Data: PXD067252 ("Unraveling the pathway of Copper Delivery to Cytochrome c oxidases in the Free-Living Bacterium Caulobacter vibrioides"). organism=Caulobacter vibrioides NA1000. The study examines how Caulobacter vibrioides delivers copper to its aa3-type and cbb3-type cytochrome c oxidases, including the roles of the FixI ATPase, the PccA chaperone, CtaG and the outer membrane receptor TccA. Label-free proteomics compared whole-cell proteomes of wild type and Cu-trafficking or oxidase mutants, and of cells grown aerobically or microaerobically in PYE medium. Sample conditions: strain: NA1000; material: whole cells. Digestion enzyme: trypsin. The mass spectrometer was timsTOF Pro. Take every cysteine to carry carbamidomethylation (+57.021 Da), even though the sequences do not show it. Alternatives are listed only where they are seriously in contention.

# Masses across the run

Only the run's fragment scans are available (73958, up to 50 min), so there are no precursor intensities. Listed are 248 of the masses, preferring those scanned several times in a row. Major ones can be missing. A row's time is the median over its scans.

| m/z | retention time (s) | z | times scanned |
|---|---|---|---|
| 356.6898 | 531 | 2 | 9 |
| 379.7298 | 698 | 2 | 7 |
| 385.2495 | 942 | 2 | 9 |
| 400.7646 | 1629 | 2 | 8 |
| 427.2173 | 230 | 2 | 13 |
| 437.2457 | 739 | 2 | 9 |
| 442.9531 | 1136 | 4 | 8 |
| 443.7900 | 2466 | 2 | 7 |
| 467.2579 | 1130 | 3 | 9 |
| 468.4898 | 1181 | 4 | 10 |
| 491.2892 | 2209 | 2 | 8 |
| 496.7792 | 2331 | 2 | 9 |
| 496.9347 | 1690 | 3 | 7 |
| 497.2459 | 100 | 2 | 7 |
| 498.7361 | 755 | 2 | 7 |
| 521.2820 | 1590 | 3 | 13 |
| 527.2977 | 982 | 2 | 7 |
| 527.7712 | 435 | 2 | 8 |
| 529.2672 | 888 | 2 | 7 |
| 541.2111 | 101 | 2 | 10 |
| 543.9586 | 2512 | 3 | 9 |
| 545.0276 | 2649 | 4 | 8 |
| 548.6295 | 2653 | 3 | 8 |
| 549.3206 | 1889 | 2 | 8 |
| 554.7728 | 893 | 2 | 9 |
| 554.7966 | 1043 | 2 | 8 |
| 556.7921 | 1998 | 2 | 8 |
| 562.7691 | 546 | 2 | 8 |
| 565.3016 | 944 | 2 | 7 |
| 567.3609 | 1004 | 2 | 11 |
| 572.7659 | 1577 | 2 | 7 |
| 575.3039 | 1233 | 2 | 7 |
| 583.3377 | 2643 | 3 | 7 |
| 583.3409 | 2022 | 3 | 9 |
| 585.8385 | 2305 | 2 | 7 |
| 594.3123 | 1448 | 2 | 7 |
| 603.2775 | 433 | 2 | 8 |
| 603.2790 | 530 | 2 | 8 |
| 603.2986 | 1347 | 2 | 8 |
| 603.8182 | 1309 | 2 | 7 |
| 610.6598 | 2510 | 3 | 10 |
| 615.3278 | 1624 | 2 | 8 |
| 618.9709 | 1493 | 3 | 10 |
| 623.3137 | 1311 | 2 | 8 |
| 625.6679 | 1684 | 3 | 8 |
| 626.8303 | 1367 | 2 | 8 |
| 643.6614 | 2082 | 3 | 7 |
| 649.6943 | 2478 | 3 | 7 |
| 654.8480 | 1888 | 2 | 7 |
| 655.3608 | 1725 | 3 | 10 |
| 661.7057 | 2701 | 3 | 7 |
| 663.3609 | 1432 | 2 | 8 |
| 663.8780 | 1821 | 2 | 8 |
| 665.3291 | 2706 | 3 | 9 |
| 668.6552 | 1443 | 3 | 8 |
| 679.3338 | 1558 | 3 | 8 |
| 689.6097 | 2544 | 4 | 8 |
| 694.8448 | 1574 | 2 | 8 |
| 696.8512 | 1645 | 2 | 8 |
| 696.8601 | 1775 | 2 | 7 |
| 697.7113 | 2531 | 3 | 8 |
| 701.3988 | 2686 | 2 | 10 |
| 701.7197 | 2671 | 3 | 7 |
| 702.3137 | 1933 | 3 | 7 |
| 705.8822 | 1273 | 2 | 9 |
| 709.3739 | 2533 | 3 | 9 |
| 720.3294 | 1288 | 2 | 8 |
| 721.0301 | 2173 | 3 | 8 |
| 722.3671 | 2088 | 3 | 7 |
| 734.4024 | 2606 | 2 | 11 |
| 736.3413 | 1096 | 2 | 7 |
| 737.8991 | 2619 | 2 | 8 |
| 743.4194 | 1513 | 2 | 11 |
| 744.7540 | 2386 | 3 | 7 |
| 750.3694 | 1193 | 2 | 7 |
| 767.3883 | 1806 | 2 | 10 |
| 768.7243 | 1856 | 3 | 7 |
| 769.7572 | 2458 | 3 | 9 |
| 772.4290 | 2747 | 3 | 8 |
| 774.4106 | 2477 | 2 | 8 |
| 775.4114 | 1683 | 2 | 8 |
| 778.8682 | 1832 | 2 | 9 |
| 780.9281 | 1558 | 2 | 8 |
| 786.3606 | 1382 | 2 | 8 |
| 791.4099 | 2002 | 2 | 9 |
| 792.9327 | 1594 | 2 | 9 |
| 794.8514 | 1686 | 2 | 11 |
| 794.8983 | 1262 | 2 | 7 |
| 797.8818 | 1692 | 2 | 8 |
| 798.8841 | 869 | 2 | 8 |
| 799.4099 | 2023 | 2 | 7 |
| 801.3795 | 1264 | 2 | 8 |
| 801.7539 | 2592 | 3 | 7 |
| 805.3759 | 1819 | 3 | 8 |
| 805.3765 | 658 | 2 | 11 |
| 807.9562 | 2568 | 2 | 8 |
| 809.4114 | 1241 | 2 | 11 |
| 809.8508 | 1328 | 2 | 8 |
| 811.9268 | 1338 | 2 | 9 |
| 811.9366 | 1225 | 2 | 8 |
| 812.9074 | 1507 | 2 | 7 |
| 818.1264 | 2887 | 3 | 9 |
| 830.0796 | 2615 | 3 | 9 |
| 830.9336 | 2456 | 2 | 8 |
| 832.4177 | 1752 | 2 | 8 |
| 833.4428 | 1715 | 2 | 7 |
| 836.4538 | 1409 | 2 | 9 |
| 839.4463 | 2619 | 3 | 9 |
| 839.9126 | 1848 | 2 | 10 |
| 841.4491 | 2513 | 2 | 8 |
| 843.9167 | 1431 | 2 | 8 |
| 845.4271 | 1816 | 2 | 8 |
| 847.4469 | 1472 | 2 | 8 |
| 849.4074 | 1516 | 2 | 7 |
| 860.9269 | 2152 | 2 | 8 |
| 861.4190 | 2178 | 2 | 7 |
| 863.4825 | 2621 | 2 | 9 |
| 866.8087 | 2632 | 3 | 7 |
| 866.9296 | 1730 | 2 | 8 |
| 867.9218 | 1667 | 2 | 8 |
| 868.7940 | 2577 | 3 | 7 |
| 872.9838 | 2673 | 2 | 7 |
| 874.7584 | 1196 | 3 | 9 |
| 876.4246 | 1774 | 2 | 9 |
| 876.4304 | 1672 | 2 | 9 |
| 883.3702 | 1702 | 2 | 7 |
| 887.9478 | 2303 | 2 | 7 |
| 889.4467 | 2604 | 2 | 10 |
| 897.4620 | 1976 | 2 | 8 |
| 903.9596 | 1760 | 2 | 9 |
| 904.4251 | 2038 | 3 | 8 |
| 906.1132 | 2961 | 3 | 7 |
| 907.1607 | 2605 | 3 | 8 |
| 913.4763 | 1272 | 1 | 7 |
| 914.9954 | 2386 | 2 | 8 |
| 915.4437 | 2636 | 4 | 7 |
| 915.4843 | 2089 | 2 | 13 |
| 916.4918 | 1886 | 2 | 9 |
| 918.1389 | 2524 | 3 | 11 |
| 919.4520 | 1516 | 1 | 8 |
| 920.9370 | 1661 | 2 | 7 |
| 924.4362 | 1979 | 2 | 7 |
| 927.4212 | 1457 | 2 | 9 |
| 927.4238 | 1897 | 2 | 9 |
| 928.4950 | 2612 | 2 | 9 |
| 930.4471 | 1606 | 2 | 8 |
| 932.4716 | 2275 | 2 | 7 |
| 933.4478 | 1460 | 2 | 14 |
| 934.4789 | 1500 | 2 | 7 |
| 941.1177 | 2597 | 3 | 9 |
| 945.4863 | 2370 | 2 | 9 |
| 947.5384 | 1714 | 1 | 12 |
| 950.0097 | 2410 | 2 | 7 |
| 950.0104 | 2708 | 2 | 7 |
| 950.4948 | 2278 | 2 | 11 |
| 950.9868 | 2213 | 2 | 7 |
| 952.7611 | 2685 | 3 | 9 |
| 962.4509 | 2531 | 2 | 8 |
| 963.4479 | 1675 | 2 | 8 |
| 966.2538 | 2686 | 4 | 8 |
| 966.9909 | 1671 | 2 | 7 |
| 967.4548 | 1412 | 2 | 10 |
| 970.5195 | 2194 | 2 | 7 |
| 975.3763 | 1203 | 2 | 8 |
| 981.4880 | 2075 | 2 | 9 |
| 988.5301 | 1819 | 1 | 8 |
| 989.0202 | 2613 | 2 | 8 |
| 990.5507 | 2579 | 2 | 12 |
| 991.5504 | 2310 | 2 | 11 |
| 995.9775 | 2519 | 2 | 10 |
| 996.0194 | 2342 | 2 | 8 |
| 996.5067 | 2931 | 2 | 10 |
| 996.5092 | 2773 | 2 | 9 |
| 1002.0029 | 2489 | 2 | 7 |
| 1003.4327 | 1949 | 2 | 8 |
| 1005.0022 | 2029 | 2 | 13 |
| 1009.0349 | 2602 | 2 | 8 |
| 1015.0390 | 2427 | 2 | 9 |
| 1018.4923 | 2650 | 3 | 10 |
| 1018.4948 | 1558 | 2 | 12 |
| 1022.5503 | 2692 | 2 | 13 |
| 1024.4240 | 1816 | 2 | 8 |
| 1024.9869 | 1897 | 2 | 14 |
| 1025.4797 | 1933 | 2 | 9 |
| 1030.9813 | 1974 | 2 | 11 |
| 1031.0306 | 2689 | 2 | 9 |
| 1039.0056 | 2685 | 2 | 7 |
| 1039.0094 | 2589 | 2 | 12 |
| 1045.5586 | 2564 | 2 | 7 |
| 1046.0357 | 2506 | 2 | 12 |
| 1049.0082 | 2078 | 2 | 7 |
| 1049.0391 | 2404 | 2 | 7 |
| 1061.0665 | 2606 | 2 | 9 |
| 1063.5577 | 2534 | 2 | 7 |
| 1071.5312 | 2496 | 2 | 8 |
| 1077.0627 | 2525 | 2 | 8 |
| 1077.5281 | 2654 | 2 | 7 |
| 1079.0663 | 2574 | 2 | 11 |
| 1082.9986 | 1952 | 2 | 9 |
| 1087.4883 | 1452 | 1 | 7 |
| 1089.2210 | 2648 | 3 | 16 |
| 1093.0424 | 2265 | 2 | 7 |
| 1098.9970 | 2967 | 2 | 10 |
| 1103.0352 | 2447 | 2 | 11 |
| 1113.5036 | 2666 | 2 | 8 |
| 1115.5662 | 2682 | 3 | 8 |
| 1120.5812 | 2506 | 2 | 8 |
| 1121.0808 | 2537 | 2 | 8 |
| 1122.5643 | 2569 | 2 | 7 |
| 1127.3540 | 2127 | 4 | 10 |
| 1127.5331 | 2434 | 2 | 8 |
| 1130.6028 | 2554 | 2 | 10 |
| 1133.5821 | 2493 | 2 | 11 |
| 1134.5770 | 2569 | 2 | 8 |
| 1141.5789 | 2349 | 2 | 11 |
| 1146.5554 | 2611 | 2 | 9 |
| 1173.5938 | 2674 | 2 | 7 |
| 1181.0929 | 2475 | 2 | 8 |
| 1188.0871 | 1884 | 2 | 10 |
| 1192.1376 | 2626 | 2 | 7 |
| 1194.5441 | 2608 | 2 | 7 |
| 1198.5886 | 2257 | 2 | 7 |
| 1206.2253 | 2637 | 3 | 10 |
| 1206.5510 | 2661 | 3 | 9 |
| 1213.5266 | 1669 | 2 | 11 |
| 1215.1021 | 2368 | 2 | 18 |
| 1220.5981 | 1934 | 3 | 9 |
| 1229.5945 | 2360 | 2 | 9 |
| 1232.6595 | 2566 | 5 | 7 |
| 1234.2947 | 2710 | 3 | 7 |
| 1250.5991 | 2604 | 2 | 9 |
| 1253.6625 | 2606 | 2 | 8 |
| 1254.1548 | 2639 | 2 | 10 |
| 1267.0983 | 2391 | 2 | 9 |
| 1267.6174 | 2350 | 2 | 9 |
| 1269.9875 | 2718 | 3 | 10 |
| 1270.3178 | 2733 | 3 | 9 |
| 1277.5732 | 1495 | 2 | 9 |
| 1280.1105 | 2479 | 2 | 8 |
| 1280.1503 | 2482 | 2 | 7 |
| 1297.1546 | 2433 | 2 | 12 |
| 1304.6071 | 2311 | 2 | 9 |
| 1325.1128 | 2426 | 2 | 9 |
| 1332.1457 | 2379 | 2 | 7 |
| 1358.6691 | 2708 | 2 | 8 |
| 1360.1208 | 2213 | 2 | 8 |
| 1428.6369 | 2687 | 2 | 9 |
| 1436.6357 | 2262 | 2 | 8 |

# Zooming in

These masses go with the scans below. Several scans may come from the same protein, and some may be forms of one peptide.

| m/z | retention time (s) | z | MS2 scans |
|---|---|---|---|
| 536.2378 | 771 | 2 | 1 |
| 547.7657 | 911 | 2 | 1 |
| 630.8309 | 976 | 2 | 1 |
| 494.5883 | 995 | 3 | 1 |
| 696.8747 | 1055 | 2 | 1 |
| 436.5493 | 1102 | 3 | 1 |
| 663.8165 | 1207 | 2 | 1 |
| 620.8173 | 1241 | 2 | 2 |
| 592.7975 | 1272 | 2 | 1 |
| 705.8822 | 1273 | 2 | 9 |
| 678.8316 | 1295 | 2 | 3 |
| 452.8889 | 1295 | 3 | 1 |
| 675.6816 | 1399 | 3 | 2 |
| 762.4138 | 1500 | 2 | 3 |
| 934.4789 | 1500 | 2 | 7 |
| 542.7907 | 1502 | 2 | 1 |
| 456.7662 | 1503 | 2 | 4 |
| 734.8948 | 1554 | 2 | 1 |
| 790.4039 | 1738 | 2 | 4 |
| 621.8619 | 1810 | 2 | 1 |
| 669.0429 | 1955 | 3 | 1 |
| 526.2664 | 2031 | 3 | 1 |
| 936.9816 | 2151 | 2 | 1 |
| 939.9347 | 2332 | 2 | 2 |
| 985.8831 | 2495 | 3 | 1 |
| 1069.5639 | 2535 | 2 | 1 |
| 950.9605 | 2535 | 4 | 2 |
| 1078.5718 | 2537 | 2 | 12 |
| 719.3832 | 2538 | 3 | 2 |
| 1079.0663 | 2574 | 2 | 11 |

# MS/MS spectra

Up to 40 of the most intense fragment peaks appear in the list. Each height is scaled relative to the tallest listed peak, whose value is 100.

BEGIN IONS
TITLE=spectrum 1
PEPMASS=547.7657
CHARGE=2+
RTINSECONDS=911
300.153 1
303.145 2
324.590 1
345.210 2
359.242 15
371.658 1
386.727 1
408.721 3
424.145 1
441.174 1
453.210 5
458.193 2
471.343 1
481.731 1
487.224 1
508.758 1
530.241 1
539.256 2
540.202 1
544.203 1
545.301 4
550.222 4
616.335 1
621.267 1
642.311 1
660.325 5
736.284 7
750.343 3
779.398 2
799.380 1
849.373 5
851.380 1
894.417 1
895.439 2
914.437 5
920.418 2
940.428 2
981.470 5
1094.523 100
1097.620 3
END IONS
Best hit: YDRDADLAR 99%
Annotated peaks: y3 at 359.242, y5 at 545.301, y6 at 660.325, y7++ at 408.721, b4 at 550.222, b5 at 621.267, b6 at 736.284, b7 at 849.373, b8 at 920.418, y6-H2O at 642.311, y8-NH3 at 914.437, parent-NH3++ at 539.256, parent at 1094.523, int ADL at 300.153

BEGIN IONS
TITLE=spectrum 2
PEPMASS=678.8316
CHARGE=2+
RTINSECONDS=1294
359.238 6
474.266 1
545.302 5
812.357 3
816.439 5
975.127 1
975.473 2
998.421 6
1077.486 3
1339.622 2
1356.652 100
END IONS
Compared with scan 1, the neutral mass is about 262.13 Da heavier. Recurring here: that scan's y3 and y5. Shifted by that mass: scan 1's b4 to 812.357 (b6 here), b6 to 998.421 (b8 here).
Best hit: VYYDRDADLAR 90%
Annotated peaks: y3 at 359.238, y4 at 474.266, y5 at 545.302, y7 at 816.439, b6 at 812.357, b8 at 998.421, y9-NH3 at 1077.486, parent at 1356.652

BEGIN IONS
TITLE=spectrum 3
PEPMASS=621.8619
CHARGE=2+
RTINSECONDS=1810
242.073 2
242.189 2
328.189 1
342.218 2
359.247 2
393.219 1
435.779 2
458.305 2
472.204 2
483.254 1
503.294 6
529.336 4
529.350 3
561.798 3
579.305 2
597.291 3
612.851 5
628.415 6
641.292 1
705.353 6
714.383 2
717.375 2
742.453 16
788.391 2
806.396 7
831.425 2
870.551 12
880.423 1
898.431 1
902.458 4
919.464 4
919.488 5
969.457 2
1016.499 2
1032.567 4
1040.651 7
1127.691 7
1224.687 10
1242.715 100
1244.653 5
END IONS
Best hit: DSGIKNVAVALR 99%
Annotated peaks: y3 at 359.247, y4 at 458.305, y5 at 529.350, y6 at 628.415, y7 at 742.453, y8 at 870.551, y8++ at 435.779, y10 at 1040.651, y11 at 1127.691, b7 at 714.383, y3-NH3 at 342.218, b3-H2O at 242.073, b5-H2O at 483.254, b6-H2O at 597.291, parent-H2O++ at 612.851, parent at 1242.715
Likely co-fragmented peptide: DLNANDLEAAAK, charge 2, m/z 622.81; its peaks: y7 at 717.375, y8 at 831.425, y9 at 902.458, y10 at 1016.499

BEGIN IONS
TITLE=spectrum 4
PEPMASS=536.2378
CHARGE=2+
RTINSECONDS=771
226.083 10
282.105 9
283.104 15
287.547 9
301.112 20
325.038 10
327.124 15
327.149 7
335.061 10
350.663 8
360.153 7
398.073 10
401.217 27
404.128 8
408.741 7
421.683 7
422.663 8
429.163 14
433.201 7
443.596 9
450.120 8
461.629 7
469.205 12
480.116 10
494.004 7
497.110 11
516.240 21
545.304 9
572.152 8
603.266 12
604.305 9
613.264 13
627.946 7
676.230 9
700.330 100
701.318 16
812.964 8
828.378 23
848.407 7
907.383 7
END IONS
Best hit: ENGAPSDPER 99%
Annotated peaks: y3 at 401.217, y4 at 516.240, y5 at 603.266, y6 at 700.330, y6++ at 350.663, y8 at 828.378, b3 at 301.112, b5 at 469.205, b2-H2O at 226.083, b3-H2O at 283.104, int SDPE at 429.163

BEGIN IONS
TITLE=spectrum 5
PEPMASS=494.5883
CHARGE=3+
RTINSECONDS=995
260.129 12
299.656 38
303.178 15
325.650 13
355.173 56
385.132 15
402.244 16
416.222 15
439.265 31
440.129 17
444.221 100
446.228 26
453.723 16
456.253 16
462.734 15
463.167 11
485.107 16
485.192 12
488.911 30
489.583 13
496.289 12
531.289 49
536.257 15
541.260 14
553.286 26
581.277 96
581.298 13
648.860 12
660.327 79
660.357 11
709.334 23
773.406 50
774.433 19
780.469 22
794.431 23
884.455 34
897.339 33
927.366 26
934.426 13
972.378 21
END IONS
Best hit: RSAEHQIEEVGAR 99%
Annotated peaks: y3 at 303.178, y4 at 402.244, y5 at 531.289, y6 at 660.327, y7 at 773.406, b4 at 444.221, b5 at 581.277, b6 at 709.334, b6++ at 355.173, y8-NH3 at 884.455, b8-NH3 at 934.426, a4 at 416.222, a5 at 553.286, parent-NH3+++ at 488.911

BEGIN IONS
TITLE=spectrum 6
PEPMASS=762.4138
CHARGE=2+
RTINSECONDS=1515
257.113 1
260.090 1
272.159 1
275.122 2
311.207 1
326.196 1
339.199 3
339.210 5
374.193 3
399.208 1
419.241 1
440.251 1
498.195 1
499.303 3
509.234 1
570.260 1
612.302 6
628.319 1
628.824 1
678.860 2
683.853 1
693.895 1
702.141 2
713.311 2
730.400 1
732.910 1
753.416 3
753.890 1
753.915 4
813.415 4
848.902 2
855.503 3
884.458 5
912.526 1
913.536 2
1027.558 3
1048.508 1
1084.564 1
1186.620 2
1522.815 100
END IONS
Best hit: PAVATGDGVKEPLNR 99%
Annotated peaks: y4 at 499.303, y7 at 855.503, y8 at 912.526, y9 at 1027.558, y10 at 1084.564, y12++ at 628.824, b4 at 339.199, b5 at 440.251, b7 at 612.302, a4 at 311.207, parent-H2O++ at 753.416, parent-NH3++ at 753.890, parent-H2O++ iso1 at 753.915

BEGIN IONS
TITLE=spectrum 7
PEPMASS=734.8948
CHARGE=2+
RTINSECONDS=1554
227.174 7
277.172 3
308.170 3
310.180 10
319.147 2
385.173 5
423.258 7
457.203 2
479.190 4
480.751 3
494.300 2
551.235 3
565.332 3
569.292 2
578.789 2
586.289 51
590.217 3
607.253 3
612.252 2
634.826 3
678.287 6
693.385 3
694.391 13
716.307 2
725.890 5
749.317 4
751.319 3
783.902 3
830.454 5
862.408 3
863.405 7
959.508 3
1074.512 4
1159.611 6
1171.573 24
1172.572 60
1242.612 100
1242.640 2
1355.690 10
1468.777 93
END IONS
Best hit: ILAPDEHQAAIYK 99%
Annotated peaks: y2 at 310.180, y3 at 423.258, y4 at 494.300, y5 at 565.332, y6 at 693.385, y7 at 830.454, y8 at 959.508, y9 at 1074.512, y10 at 1171.573, y10++ at 586.289, y11 at 1242.612, y12 at 1355.690, b2 at 227.174, b11 at 1159.611, parent-H2O++ at 725.890, parent at 1468.777, int PDEH at 479.190, int PDEHQA at 678.287

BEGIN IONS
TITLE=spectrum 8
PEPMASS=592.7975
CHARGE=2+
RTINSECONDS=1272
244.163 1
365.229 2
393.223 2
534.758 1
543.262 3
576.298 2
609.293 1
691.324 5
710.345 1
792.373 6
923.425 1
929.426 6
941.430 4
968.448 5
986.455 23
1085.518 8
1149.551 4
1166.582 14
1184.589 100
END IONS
Best hit: VVGHTDTSGSPK 99%
Annotated peaks: y2 at 244.163, y6 at 576.298, y7 at 691.324, y8 at 792.373, y9 at 929.426, y10 at 986.455, y11 at 1085.518, y11++ at 543.262, b4 at 393.223, b6 at 609.293, b7 at 710.345, b10 at 941.430, y10-H2O at 968.448, b10-H2O at 923.425, a4 at 365.229, parent at 1184.589

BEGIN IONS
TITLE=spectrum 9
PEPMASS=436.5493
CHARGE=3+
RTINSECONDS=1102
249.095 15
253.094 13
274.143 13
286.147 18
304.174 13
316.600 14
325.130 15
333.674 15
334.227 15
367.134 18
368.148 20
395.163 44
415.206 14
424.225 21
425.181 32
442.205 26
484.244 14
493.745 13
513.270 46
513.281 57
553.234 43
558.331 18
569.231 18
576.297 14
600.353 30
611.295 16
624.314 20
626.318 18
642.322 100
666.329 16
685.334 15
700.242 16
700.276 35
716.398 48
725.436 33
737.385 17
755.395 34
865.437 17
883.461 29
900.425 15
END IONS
Best hit: SAEHQIEE[Dehydrated]VGAR 35%
Annotated peaks: y5 at 513.281, y6 at 642.322, y7 at 755.395, y8 at 883.461, b4 at 425.181, b5 at 553.234, b6 at 666.329, y3-NH3 at 286.147, y6-H2O at 624.314, y7-H2O at 737.385, y8-H2O at 865.437

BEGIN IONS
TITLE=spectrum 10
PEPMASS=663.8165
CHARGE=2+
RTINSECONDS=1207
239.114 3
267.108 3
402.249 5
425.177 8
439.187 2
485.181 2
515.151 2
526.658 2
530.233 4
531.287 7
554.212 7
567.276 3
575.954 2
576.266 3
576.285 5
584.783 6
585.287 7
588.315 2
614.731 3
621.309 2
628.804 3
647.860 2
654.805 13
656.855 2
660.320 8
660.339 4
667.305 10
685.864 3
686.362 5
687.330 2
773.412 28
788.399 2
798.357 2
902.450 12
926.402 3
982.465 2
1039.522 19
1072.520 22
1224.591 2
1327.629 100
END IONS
Compared with scan 5, this peptide measures about 155.12 Da lighter. Recurring here: that scan's y4, y5, y6 and y7. Shifted by that mass: that scan's b6 to 554.212 (b5 here).
Best hit: SAEHQ[Deamidated]IEEVGAR 99%
Annotated peaks: y4 at 402.249, y5 at 531.287, y6 at 660.339, y7 at 773.412, y8 at 902.450, y9 at 1039.522, y10++ at 584.783, b4 at 425.177, b5 at 554.212, b6 at 667.305, y10-NH3++ at 576.266, parent-H2O++ at 654.805, y10++ iso1 at 585.287

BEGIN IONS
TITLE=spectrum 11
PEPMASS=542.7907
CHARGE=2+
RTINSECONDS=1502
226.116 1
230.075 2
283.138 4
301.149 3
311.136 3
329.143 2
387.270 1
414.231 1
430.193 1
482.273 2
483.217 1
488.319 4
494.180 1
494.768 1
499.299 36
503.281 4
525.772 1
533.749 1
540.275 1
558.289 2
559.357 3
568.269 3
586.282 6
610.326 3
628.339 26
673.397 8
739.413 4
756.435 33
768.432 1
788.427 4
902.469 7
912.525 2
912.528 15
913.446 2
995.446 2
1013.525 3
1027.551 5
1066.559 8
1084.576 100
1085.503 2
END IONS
Compared with scan 6, the neutral mass is about 439.25 Da lighter. Shared peaks include that scan's y4, y8 and y9.
Best hit: GDGVKEPLNR 99%
Annotated peaks: y4 at 499.299, y5 at 628.339, y6 at 756.435, y8 at 912.525, y9 at 1027.551, b3 at 230.075, b4 at 329.143, b6 at 586.282, y4-NH3 at 482.273, y5-H2O at 610.326, y6-NH3 at 739.413, b4-H2O at 311.136, b6-H2O at 568.269, a4 at 301.149, a6 at 558.289, parent at 1084.576, int GVKE at 414.231

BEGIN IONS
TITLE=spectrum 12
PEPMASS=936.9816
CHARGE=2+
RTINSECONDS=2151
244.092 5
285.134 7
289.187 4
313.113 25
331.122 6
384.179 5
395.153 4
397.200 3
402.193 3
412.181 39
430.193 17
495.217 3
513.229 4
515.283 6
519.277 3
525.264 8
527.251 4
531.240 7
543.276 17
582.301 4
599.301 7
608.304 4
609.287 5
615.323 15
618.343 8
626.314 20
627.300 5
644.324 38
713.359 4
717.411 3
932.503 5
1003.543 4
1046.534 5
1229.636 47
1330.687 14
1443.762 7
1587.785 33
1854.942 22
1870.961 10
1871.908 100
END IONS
Best hit: DQSVLTPEAQSVVTEAAK 99%
Annotated peaks: y3 at 289.187, y5 at 519.277, y6 at 618.343, y7 at 717.411, y9 at 932.503, y10 at 1003.543, y12 at 1229.636, y12++ at 615.323, y13 at 1330.687, y14 at 1443.762, b2 at 244.092, b3 at 331.122, b4 at 430.193, b5 at 543.276, b6 at 644.324, b3-H2O at 313.113, b4-H2O at 412.181, b5-H2O at 525.264, b6-H2O at 626.314, b6-NH3 at 627.300, a5 at 515.283, int PEAQS at 513.229

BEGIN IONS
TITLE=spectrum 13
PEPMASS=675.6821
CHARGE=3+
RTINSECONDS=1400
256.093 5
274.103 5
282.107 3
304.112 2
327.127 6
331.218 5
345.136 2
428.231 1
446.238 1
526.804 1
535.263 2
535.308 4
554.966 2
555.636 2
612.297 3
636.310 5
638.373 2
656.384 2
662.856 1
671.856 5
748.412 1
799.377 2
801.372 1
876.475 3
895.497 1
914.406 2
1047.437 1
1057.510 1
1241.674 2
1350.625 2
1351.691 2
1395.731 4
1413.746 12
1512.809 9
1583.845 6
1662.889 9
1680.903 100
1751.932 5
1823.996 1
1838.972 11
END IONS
Best hit: GESAPAVATGDGVKEPLN[Deamidated]RR 95%
Annotated peaks: y2 at 331.218, y3 at 446.238, y5 at 656.384, y9++ at 535.308, y11 at 1241.674, y12++ at 671.856, y13 at 1413.746, y14 at 1512.809, y15 at 1583.845, y16 at 1680.903, y17 at 1751.932, y17++ at 876.475, y18 at 1838.972, b3 at 274.103, b4 at 345.136, b7 at 612.297, y7-H2O at 895.497, y9-NH3++ at 526.804, y12-H2O++ at 662.856, y13-H2O at 1395.731, y16-H2O at 1662.889, b3-H2O at 256.093, b4-H2O at 327.127

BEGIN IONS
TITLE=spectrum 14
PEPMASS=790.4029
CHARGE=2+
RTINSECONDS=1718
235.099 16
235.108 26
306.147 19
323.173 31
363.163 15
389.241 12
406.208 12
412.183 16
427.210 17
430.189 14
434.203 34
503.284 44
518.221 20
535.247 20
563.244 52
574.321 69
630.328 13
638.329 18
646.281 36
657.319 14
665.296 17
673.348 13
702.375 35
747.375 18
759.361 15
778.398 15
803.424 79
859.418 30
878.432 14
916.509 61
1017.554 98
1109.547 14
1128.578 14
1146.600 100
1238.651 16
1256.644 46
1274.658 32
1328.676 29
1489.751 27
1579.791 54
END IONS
Best hit: AYAQETLTQANELK 99%
Annotated peaks: y3 at 389.241, y4 at 503.284, y5 at 574.321, y6 at 702.375, y7 at 803.424, y8 at 916.509, y9 at 1017.554, y10 at 1146.600, y11 at 1274.658, y12++ at 673.348, b2 at 235.108, b3 at 306.147, b4 at 434.203, b5 at 563.244, b8 at 878.432, y10-H2O at 1128.578, y11-H2O at 1256.644, y12-NH3 at 1328.676, b6-H2O at 646.281, b7-H2O at 759.361, a4 at 406.208, a5 at 535.247, parent at 1579.791, int YAQ at 363.163

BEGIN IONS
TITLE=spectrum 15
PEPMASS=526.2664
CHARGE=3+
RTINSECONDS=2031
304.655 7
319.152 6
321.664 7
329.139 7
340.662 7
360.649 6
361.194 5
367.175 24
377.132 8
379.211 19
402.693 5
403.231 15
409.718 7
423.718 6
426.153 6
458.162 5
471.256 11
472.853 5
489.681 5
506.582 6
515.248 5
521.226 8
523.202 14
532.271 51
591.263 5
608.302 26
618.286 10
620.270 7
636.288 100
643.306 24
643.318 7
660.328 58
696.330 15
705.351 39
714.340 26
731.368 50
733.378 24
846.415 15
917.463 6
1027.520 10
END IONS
Best hit: CPHAGLPLAQELDR 99%
Annotated peaks: y3 at 403.231, y4 at 532.271, y5 at 660.328, y6 at 731.368, y8++ at 471.256, b5 at 523.202, b6 at 636.288, b7++ at 367.175, b8 at 846.415, b8++ at 423.718, b9 at 917.463, y4-NH3 at 515.248, y5-NH3 at 643.306, y5-H2O++ at 321.664, y6-NH3 at 714.340, b3-H2O at 377.132, b6-H2O at 618.286, b10-H2O at 1027.520

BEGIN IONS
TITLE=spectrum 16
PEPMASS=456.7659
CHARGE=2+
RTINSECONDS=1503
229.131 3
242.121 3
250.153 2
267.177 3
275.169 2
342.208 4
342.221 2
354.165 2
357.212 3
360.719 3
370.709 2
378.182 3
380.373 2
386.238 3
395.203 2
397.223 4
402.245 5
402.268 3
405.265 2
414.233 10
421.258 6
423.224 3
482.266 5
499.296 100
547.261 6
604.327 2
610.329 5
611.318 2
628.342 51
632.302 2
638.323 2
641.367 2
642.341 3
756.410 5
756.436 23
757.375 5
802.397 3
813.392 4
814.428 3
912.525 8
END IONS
Compared with scan 11, the neutral mass is about 172.05 Da lighter. The peaks in common include that scan's y4, y5 and y6. Moved by the same mass: that scan's b6 to 414.233 (b4 here).
Best hit: GVKEPLNR 99%
Annotated peaks: y3 at 402.245, y4 at 499.296, y4++ at 250.153, y5 at 628.342, y6 at 756.436, b4 at 414.233, y4-NH3 at 482.266, y5-H2O at 610.329, y5-NH3 at 611.318, b3-H2O at 267.177, a4 at 386.238, parent at 912.525, int VKE at 357.212

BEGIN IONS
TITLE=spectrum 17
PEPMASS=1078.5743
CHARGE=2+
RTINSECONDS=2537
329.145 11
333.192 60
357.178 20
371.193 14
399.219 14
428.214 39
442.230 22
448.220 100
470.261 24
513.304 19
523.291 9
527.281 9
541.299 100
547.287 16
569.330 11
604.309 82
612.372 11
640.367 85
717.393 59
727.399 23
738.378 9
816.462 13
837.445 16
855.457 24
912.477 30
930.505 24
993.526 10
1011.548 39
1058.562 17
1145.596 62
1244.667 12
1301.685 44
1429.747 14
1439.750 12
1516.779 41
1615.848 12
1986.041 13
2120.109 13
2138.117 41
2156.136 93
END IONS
Best hit: AVADALVSQGVSQNVLGVDWK 99%
Annotated peaks: y2 at 333.192, y3 at 448.220, y4 at 547.287, y5 at 604.309, y6 at 717.393, y7 at 816.462, y8 at 930.505, y9 at 1058.562, y10 at 1145.596, y11 at 1244.667, y12 at 1301.685, y13 at 1429.747, y14 at 1516.779, y15 at 1615.848, y19 at 1986.041, y19++ at 993.526, b4 at 357.178, b5 at 428.214, b6 at 541.299, b7 at 640.367, b8 at 727.399, b9 at 855.457, b10 at 912.477, b11 at 1011.548, b15 at 1439.750, b6-H2O at 523.291, b9-H2O at 837.445, a6 at 513.304, a7 at 612.372, parent at 2156.136, int ADAL at 371.193

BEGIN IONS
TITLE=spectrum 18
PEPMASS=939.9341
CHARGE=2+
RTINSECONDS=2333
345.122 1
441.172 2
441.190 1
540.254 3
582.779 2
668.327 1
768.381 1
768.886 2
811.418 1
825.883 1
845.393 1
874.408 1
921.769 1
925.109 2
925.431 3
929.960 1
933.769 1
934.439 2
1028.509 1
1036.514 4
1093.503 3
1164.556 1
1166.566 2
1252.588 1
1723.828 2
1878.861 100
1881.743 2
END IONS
Best hit: MPDPVSSEPELYMEVR 90%
Annotated peaks: y8 at 1036.514, y10 at 1252.588, y13++ at 768.381, y14++ at 825.883, y15++ at 874.408, b4 at 441.172, b5 at 540.254, parent at 1878.861, y13++ iso1 at 768.886

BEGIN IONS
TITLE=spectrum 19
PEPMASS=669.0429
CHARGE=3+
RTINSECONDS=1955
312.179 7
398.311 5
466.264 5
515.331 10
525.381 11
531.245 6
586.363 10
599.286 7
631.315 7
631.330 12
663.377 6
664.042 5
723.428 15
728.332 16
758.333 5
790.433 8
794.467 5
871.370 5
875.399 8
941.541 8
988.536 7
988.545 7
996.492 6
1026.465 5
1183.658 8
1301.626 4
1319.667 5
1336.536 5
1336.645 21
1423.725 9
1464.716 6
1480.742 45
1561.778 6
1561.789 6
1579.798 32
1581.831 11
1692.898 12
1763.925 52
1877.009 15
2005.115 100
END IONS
Best hit: KIAIVGYGSQGHAHALNLR 99%
Annotated peaks: y4 at 515.331, y5 at 586.363, y6 at 723.428, y7 at 794.467, y8++ at 466.264, y9 at 988.545, y13 at 1423.725, y14 at 1480.742, y15 at 1579.798, y16 at 1692.898, y17 at 1763.925, y18 at 1877.009, b5 at 525.381, y15-H2O at 1561.789, parent-NH3+++ at 663.377, parent at 2005.115

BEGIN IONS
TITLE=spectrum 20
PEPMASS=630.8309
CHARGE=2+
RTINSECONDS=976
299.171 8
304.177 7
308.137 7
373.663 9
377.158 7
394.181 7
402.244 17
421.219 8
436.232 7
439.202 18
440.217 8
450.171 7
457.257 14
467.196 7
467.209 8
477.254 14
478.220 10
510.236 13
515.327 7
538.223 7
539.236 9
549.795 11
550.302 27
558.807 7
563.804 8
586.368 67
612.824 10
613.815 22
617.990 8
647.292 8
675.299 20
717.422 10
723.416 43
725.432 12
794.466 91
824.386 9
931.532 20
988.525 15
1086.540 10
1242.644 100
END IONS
Relative to scan 19, the neutral mass is about 744.46 Da lighter. Recurring here: scan 19's y4, y5, y6, y7 and y9.
Best hit: GSQGHAHALNLR 99%
Annotated peaks: y3 at 402.244, y4 at 515.327, y5 at 586.368, y6 at 723.416, y7 at 794.466, y8 at 931.532, y9 at 988.525, y10++ at 558.807, b5 at 467.196, b7 at 675.299, b8++ at 373.663, b11 at 1086.540, y10-NH3++ at 550.302, b5-NH3 at 450.171, b10-H2O++ at 478.220, a5 at 439.202, int ALN at 299.171, int QGHA at 394.181

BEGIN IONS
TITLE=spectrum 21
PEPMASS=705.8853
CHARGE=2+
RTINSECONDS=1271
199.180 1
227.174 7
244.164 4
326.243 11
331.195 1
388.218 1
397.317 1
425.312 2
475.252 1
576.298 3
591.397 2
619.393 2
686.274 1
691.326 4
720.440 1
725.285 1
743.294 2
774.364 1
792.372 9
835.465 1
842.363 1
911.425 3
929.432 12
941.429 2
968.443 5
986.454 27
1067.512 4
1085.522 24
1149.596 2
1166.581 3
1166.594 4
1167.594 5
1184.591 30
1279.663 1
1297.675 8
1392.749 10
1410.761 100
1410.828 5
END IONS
Compared with scan 8, the neutral mass is about 226.18 Da heavier. The peaks in common include scan 8's y2, y6, y7, y8, y9, y10 and y11. Moved by the same mass: scan 8's b4 to 619.393 (b6 here), b6 to 835.465 (b8 here), b10 to 1167.594 (b12 here).
Best hit: IIVVGHTDTSGSPK 99%
Annotated peaks: y2 at 244.164, y3 at 331.195, y4 at 388.218, y5 at 475.252, y6 at 576.298, y7 at 691.326, y8 at 792.372, y9 at 929.432, y10 at 986.454, y11 at 1085.522, y12 at 1184.591, y13 at 1297.675, b2 at 227.174, b3 at 326.243, b4 at 425.312, b6 at 619.393, b7 at 720.440, b8 at 835.465, b12 at 1167.594, y8-H2O at 774.364, y9-H2O at 911.425, y10-H2O at 968.443, y11-H2O at 1067.512, y12-H2O at 1166.581, y13-H2O at 1279.663, b12-H2O at 1149.596, a2 at 199.180, a4 at 397.317, a6 at 591.397, parent at 1410.761

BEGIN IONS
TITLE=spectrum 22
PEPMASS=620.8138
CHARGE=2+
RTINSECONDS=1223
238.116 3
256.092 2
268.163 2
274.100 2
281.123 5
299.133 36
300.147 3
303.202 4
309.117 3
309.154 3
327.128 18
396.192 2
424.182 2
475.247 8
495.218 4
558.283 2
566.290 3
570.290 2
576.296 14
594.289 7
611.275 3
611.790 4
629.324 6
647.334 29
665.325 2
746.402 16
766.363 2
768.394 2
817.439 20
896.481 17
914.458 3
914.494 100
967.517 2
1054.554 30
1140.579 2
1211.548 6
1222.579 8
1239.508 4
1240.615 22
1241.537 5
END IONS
Best hit: GES[Dehydrated]APAVATGDGVK 55%
Annotated peaks: y3 at 303.202, y5 at 475.247, y6 at 576.296, y7 at 647.334, y8 at 746.402, y9 at 817.439, y10 at 914.494, y12 at 1054.554, b3 at 256.092, b4 at 327.128, b5 at 424.182, b6 at 495.218, b7 at 594.289, b8 at 665.325, b9 at 766.363, y6-H2O at 558.283, y7-H2O at 629.324, y10-H2O at 896.481, y11-H2O at 967.517, b4-H2O at 309.117, a4 at 299.133, a7 at 566.290, parent at 1240.615, int S[Dehydrated]AP at 238.116, int PAV at 268.163, int TGD at 274.100, int S[Dehydrated]APA at 309.154

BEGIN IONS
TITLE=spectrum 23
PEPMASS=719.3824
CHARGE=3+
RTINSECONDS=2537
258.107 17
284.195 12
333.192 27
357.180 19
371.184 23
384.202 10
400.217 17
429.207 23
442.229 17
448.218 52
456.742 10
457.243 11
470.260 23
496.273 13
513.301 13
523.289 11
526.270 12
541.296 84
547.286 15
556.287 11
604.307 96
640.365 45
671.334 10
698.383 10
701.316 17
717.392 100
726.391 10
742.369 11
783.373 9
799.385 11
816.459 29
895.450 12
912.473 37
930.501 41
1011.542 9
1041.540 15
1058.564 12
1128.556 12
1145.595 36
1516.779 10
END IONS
The same neutral mass as scan 17, in a different charge state and at about the same time. Shared peaks include scan 17's y4, y5, y6, y7, y8, y9, y10 and y14.
Best hit: AVADALVSQGVSQNVLGVDWK 98%
Annotated peaks: y2 at 333.192, y3 at 448.218, y4 at 547.286, y5 at 604.307, y6 at 717.392, y7 at 816.459, y8 at 930.501, y9 at 1058.564, y10 at 1145.595, y14 at 1516.779, b4 at 357.180, b6 at 541.296, b7 at 640.365, b10 at 912.473, b11 at 1011.542, y7-NH3++ at 400.217, y8-NH3++ at 457.243, y9-NH3 at 1041.540, y10-NH3 at 1128.556, b6-H2O at 523.289, b10-NH3 at 895.450, a6 at 513.301, int ADA at 258.107, int ALV at 284.195, int VSQN at 429.207

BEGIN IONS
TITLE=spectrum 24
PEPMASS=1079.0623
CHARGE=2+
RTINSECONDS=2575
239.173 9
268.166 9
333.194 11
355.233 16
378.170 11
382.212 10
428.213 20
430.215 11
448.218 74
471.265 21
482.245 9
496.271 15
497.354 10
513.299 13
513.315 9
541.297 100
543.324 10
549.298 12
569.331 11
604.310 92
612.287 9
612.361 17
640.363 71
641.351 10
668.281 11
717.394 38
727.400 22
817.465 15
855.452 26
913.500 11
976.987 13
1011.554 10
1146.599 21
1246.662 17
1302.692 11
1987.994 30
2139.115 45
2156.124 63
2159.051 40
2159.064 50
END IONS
Against scan 17, the neutral mass is about 0.98 Da heavier. Shared peaks include scan 17's b7, b8, b9, b11, y2, y3, y5 and y6.
Best hit: AVADALVSQGVSQN[Deamidated]VLGVDWK 55% / AVADALVSQGVSQ[Deamidated]NVLGVDWK 40%
Localization is not certain.
Annotated peaks, assuming the first: y2 at 333.194, y3 at 448.218, y5 at 604.310, y6 at 717.394, y10 at 1146.599, y12 at 1302.692, b5 at 428.213, b6 at 541.297, b7 at 640.363, b8 at 727.400, b9 at 855.452, b11 at 1011.554, y3-H2O at 430.215

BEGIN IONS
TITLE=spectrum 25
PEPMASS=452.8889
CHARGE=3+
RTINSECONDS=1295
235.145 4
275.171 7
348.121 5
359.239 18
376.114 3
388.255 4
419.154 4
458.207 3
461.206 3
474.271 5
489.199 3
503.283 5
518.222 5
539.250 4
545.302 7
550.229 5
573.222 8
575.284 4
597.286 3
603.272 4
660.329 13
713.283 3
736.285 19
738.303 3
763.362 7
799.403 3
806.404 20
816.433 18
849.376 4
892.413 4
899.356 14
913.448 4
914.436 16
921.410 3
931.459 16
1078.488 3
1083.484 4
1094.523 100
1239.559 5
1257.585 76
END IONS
Same neutral mass as scan 2, in a different charge state and at about the same time. Recurring here: that scan's y3, y4, y5 and y7.
Best hit: VYYDRDADLAR 99%
Annotated peaks: y3 at 359.239, y4 at 474.271, y5 at 545.302, y6 at 660.329, y7 at 816.433, y8 at 931.459, y9 at 1094.523, y10 at 1257.585, y7-NH3 at 799.403, y8-H2O at 913.448, y8-NH3 at 914.436, y9-NH3++ at 539.250, a2 at 235.145, int YDRD at 550.229

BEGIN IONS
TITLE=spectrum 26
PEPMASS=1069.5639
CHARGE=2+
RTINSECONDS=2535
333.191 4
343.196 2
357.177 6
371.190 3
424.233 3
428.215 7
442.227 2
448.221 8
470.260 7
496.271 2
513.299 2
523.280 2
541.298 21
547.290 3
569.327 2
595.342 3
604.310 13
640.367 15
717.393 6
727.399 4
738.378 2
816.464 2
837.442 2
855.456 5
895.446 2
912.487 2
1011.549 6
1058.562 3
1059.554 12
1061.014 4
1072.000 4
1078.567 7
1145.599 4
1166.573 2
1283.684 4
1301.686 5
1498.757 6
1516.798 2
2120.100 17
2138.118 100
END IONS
Compared with scan 23, the neutral mass is about 18.01 Da lighter. Shared peaks include that scan's b11, y2, y3, y4, y5, y6, y7 and y9. Moved by the same mass: that scan's y14 to 1498.757.
Best hit: AVADALVSQGVS[Dehydrated]QNVLGVDWK 85%
Annotated peaks: y2 at 333.191, y3 at 448.221, y4 at 547.290, y5 at 604.310, y6 at 717.393, y7 at 816.464, y9 at 1058.562, y12 at 1283.684, y14 at 1498.757, b4 at 357.177, b5 at 428.215, b6 at 541.298, b7 at 640.367, b8 at 727.399, b9 at 855.456, b10 at 912.487, b11 at 1011.549, b9-H2O at 837.442, b10-NH3 at 895.446, b16-H2O at 1516.798, parent at 2138.118, int ADAL at 371.190

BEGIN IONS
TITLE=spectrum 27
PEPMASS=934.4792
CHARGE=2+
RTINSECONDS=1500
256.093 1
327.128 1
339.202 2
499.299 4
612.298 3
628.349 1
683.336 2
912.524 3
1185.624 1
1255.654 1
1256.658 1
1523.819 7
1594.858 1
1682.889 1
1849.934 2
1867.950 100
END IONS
Compared with scan 6, the neutral mass is about 344.13 Da heavier. Recurring here: that scan's y4 and y8. Moved by the same mass: that scan's b4 to 683.336 (b8 here).
Best hit: GESAPAVATGDGVKEPLNR 90%
Annotated peaks: y4 at 499.299, y8 at 912.524, y11 at 1185.624, y12 at 1256.658, y15 at 1523.819, y16 at 1594.858, b7 at 612.298, b8 at 683.336, b3-H2O at 256.093, b4-H2O at 327.128, parent at 1867.950, int APAV at 339.202

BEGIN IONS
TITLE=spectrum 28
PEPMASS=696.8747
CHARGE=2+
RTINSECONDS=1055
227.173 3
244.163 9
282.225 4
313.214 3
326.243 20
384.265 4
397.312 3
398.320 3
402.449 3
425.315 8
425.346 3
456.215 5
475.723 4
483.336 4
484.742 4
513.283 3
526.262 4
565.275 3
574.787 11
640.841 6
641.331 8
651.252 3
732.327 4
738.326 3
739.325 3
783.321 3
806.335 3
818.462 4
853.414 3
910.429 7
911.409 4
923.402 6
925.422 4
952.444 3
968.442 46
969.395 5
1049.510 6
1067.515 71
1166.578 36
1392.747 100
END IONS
Best hit: IIVVGHT[Dehydrated]DTSGSPK 10% / IIVVGHTDT[Dehydrated]SGSPK 10% / IIVVGHTDTS[Dehydrated]GSPK 5% / IIVVGHTDTSGS[Dehydrated]PK 5%
Localization is not certain.
Annotated peaks, assuming the first: y2 at 244.163, y9 at 911.409, y9++ at 456.215, y10 at 968.442, y11 at 1067.515, y12 at 1166.578, b2 at 227.173, b3 at 326.243, b4 at 425.315, y10-H2O++ at 475.723, y11-H2O at 1049.510, y12-H2O++ at 574.787, parent at 1392.747

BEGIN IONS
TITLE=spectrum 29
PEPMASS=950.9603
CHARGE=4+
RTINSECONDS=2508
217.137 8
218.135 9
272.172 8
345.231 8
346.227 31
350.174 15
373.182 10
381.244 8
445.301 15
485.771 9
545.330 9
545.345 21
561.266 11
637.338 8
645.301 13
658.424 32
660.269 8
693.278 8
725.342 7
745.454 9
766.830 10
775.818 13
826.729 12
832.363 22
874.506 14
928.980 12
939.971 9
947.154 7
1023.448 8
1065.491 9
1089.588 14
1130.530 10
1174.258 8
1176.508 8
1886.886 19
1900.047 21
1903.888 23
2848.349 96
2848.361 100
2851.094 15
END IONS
Best hit: YLTGSDHSWQSSGSGLLQPGAFSGQYTDQSLTVGLR 60%
Annotated peaks: y3 at 345.231, y5 at 545.345, y6 at 658.424, y7 at 745.454, y10 at 1089.588, b15++ at 775.818, b16++ at 832.363, b21++ at 1065.491, y9-H2O++ at 485.771, y18-H2O++ at 939.971, b15-H2O++ at 766.830, b18-H2O at 1886.886, b22-NH3++ at 1130.530

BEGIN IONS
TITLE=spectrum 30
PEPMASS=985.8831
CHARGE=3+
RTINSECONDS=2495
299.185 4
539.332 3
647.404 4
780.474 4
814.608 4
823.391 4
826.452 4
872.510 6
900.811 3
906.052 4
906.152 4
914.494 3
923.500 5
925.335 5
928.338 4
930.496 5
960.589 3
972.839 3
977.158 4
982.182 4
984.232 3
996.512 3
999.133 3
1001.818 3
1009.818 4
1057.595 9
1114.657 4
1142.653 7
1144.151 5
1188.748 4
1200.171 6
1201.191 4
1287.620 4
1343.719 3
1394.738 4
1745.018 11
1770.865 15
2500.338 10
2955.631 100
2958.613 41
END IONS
Best hit: TLGALTDGLGNAQPSGPLSLRPPVQGAIVR 60%
Annotated peaks: y15++ at 780.474, y17++ at 872.510, y21++ at 1057.595, y23++ at 1142.653, y24++ at 1200.171, y25 at 2500.338, b11-NH3 at 996.512, parent at 2955.631

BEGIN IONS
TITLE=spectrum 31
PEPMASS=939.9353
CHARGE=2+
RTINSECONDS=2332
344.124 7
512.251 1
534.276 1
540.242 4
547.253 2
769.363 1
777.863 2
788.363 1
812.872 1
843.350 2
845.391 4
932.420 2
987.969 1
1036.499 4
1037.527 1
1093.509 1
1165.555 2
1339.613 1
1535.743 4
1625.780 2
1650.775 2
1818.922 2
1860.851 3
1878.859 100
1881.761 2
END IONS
Best hit: MPDPVSSEPELYMEVR 90%
Annotated peaks: y4 at 534.276, y8 at 1036.499, y9 at 1165.555, y11 at 1339.613, y13 at 1535.743, y14 at 1650.775, b3 at 344.124, b5 at 540.242, b8 at 843.350, a5 at 512.251, parent at 1878.859

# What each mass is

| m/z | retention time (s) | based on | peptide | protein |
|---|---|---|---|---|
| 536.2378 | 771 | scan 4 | ENGAPSDPER | ldpF |
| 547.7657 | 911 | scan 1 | YDRDADLAR | ilvC |
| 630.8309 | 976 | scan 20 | GSQGHAHALNLR | ilvC |
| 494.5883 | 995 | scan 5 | RSAEHQIEEVGAR | ilvC |
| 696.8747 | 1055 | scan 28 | IIVVGHT[Dehydrated]DTSGSPK (only a guess) | Outer membrane protein (A0A0H3CCM9), if the peptide is right |
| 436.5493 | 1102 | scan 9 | SAEHQIEE[Dehydrated]VGAR (only a guess) | ilvC, if the peptide is right |
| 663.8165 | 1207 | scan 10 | SAEHQ[Deamidated]IEEVGAR | ilvC |
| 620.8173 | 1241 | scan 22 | GES[Dehydrated]APAVATGDGVK (uncertain) | Outer membrane protein (A0A0H3CCM9), if the peptide is right |
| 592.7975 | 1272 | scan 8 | VVGHTDTSGSPK | Outer membrane protein (A0A0H3CCM9) |
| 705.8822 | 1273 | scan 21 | IIVVGHTDTSGSPK | Outer membrane protein (A0A0H3CCM9) |
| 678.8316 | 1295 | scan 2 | VYYDRDADLAR | ilvC |
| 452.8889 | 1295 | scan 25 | VYYDRDADLAR | ilvC |
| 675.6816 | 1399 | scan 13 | GESAPAVATGDGVKEPLN[Deamidated]RR | Outer membrane protein (A0A0H3CCM9) |
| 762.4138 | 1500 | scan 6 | PAVATGDGVKEPLNR | Outer membrane protein (A0A0H3CCM9) |
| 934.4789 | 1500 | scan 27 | GESAPAVATGDGVKEPLNR | Outer membrane protein (A0A0H3CCM9) |
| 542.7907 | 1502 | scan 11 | GDGVKEPLNR | Outer membrane protein (A0A0H3CCM9) |
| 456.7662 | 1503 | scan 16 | GVKEPLNR | Outer membrane protein (A0A0H3CCM9) |
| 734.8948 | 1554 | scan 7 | ILAPDEHQAAIYK | ilvC |
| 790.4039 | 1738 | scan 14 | AYAQETLTQANELK | ldpF |
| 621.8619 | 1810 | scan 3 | DSGIKNVAVALR | ilvC |
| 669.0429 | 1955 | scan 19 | KIAIVGYGSQGHAHALNLR | ilvC |
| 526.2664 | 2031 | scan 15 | CPHAGLPLAQELDR | Rieske (2Fe-2S) domain protein (A0A0H3CA82) |
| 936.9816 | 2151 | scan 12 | DQSVLTPEAQSVVTEAAK | Outer membrane protein (A0A0H3CCM9) |
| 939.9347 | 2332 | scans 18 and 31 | MPDPVSSEPELYMEVR | ldpF |
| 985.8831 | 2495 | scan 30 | TLGALTDGLGNAQPSGPLSLRPPVQGAIVR (uncertain) | ldpF, if the peptide is right |
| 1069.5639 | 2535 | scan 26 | AVADALVSQGVS[Dehydrated]QNVLGVDWK | Outer membrane protein (A0A0H3CCM9) |
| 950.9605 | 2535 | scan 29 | YLTGSDHSWQSSGSGLLQPGAFSGQYTDQSLTVGLR (uncertain) | Outer membrane protein (A0A0H3CCM9), if the peptide is right |
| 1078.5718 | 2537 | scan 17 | AVADALVSQGVSQNVLGVDWK | Outer membrane protein (A0A0H3CCM9) |
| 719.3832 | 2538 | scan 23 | AVADALVSQGVSQNVLGVDWK | Outer membrane protein (A0A0H3CCM9) |
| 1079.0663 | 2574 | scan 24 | AVADALVSQGVSQN[Deamidated]VLGVDWK (site uncertain) | Outer membrane protein (A0A0H3CCM9) |

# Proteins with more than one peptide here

- Scans 1, 2, 3, 5, 7, 10, 19, 20 and 25: 8 peptides of Ketol-acid reductoisomerase (NADP(+)) (ilvC, B8GXW2). These scans cover residues 3-13, 18-48, 79-91 and 308-320 of its 339 residues. Scan 9 may belong here too.
- Scans 4, 14, 18 and 31: 3 peptides of M23 family peptidoglycan-specific endopeptidase LdpF (ldpF, A0A0H3CDN2). These scans cover residues 195-208 and 319-344 of its 351 residues. Scan 30 may belong here too.
- Scans 6, 8, 11, 12, 13, 16, 17, 21, 23, 24, 26 and 27: 9 peptides of Outer membrane protein (CCNA_03609, A0A0H3CCM9). These scans cover residues 302-319, 329-342 and 354-394 of its 401 residues. Scans 22, 28 and 29 may belong here too.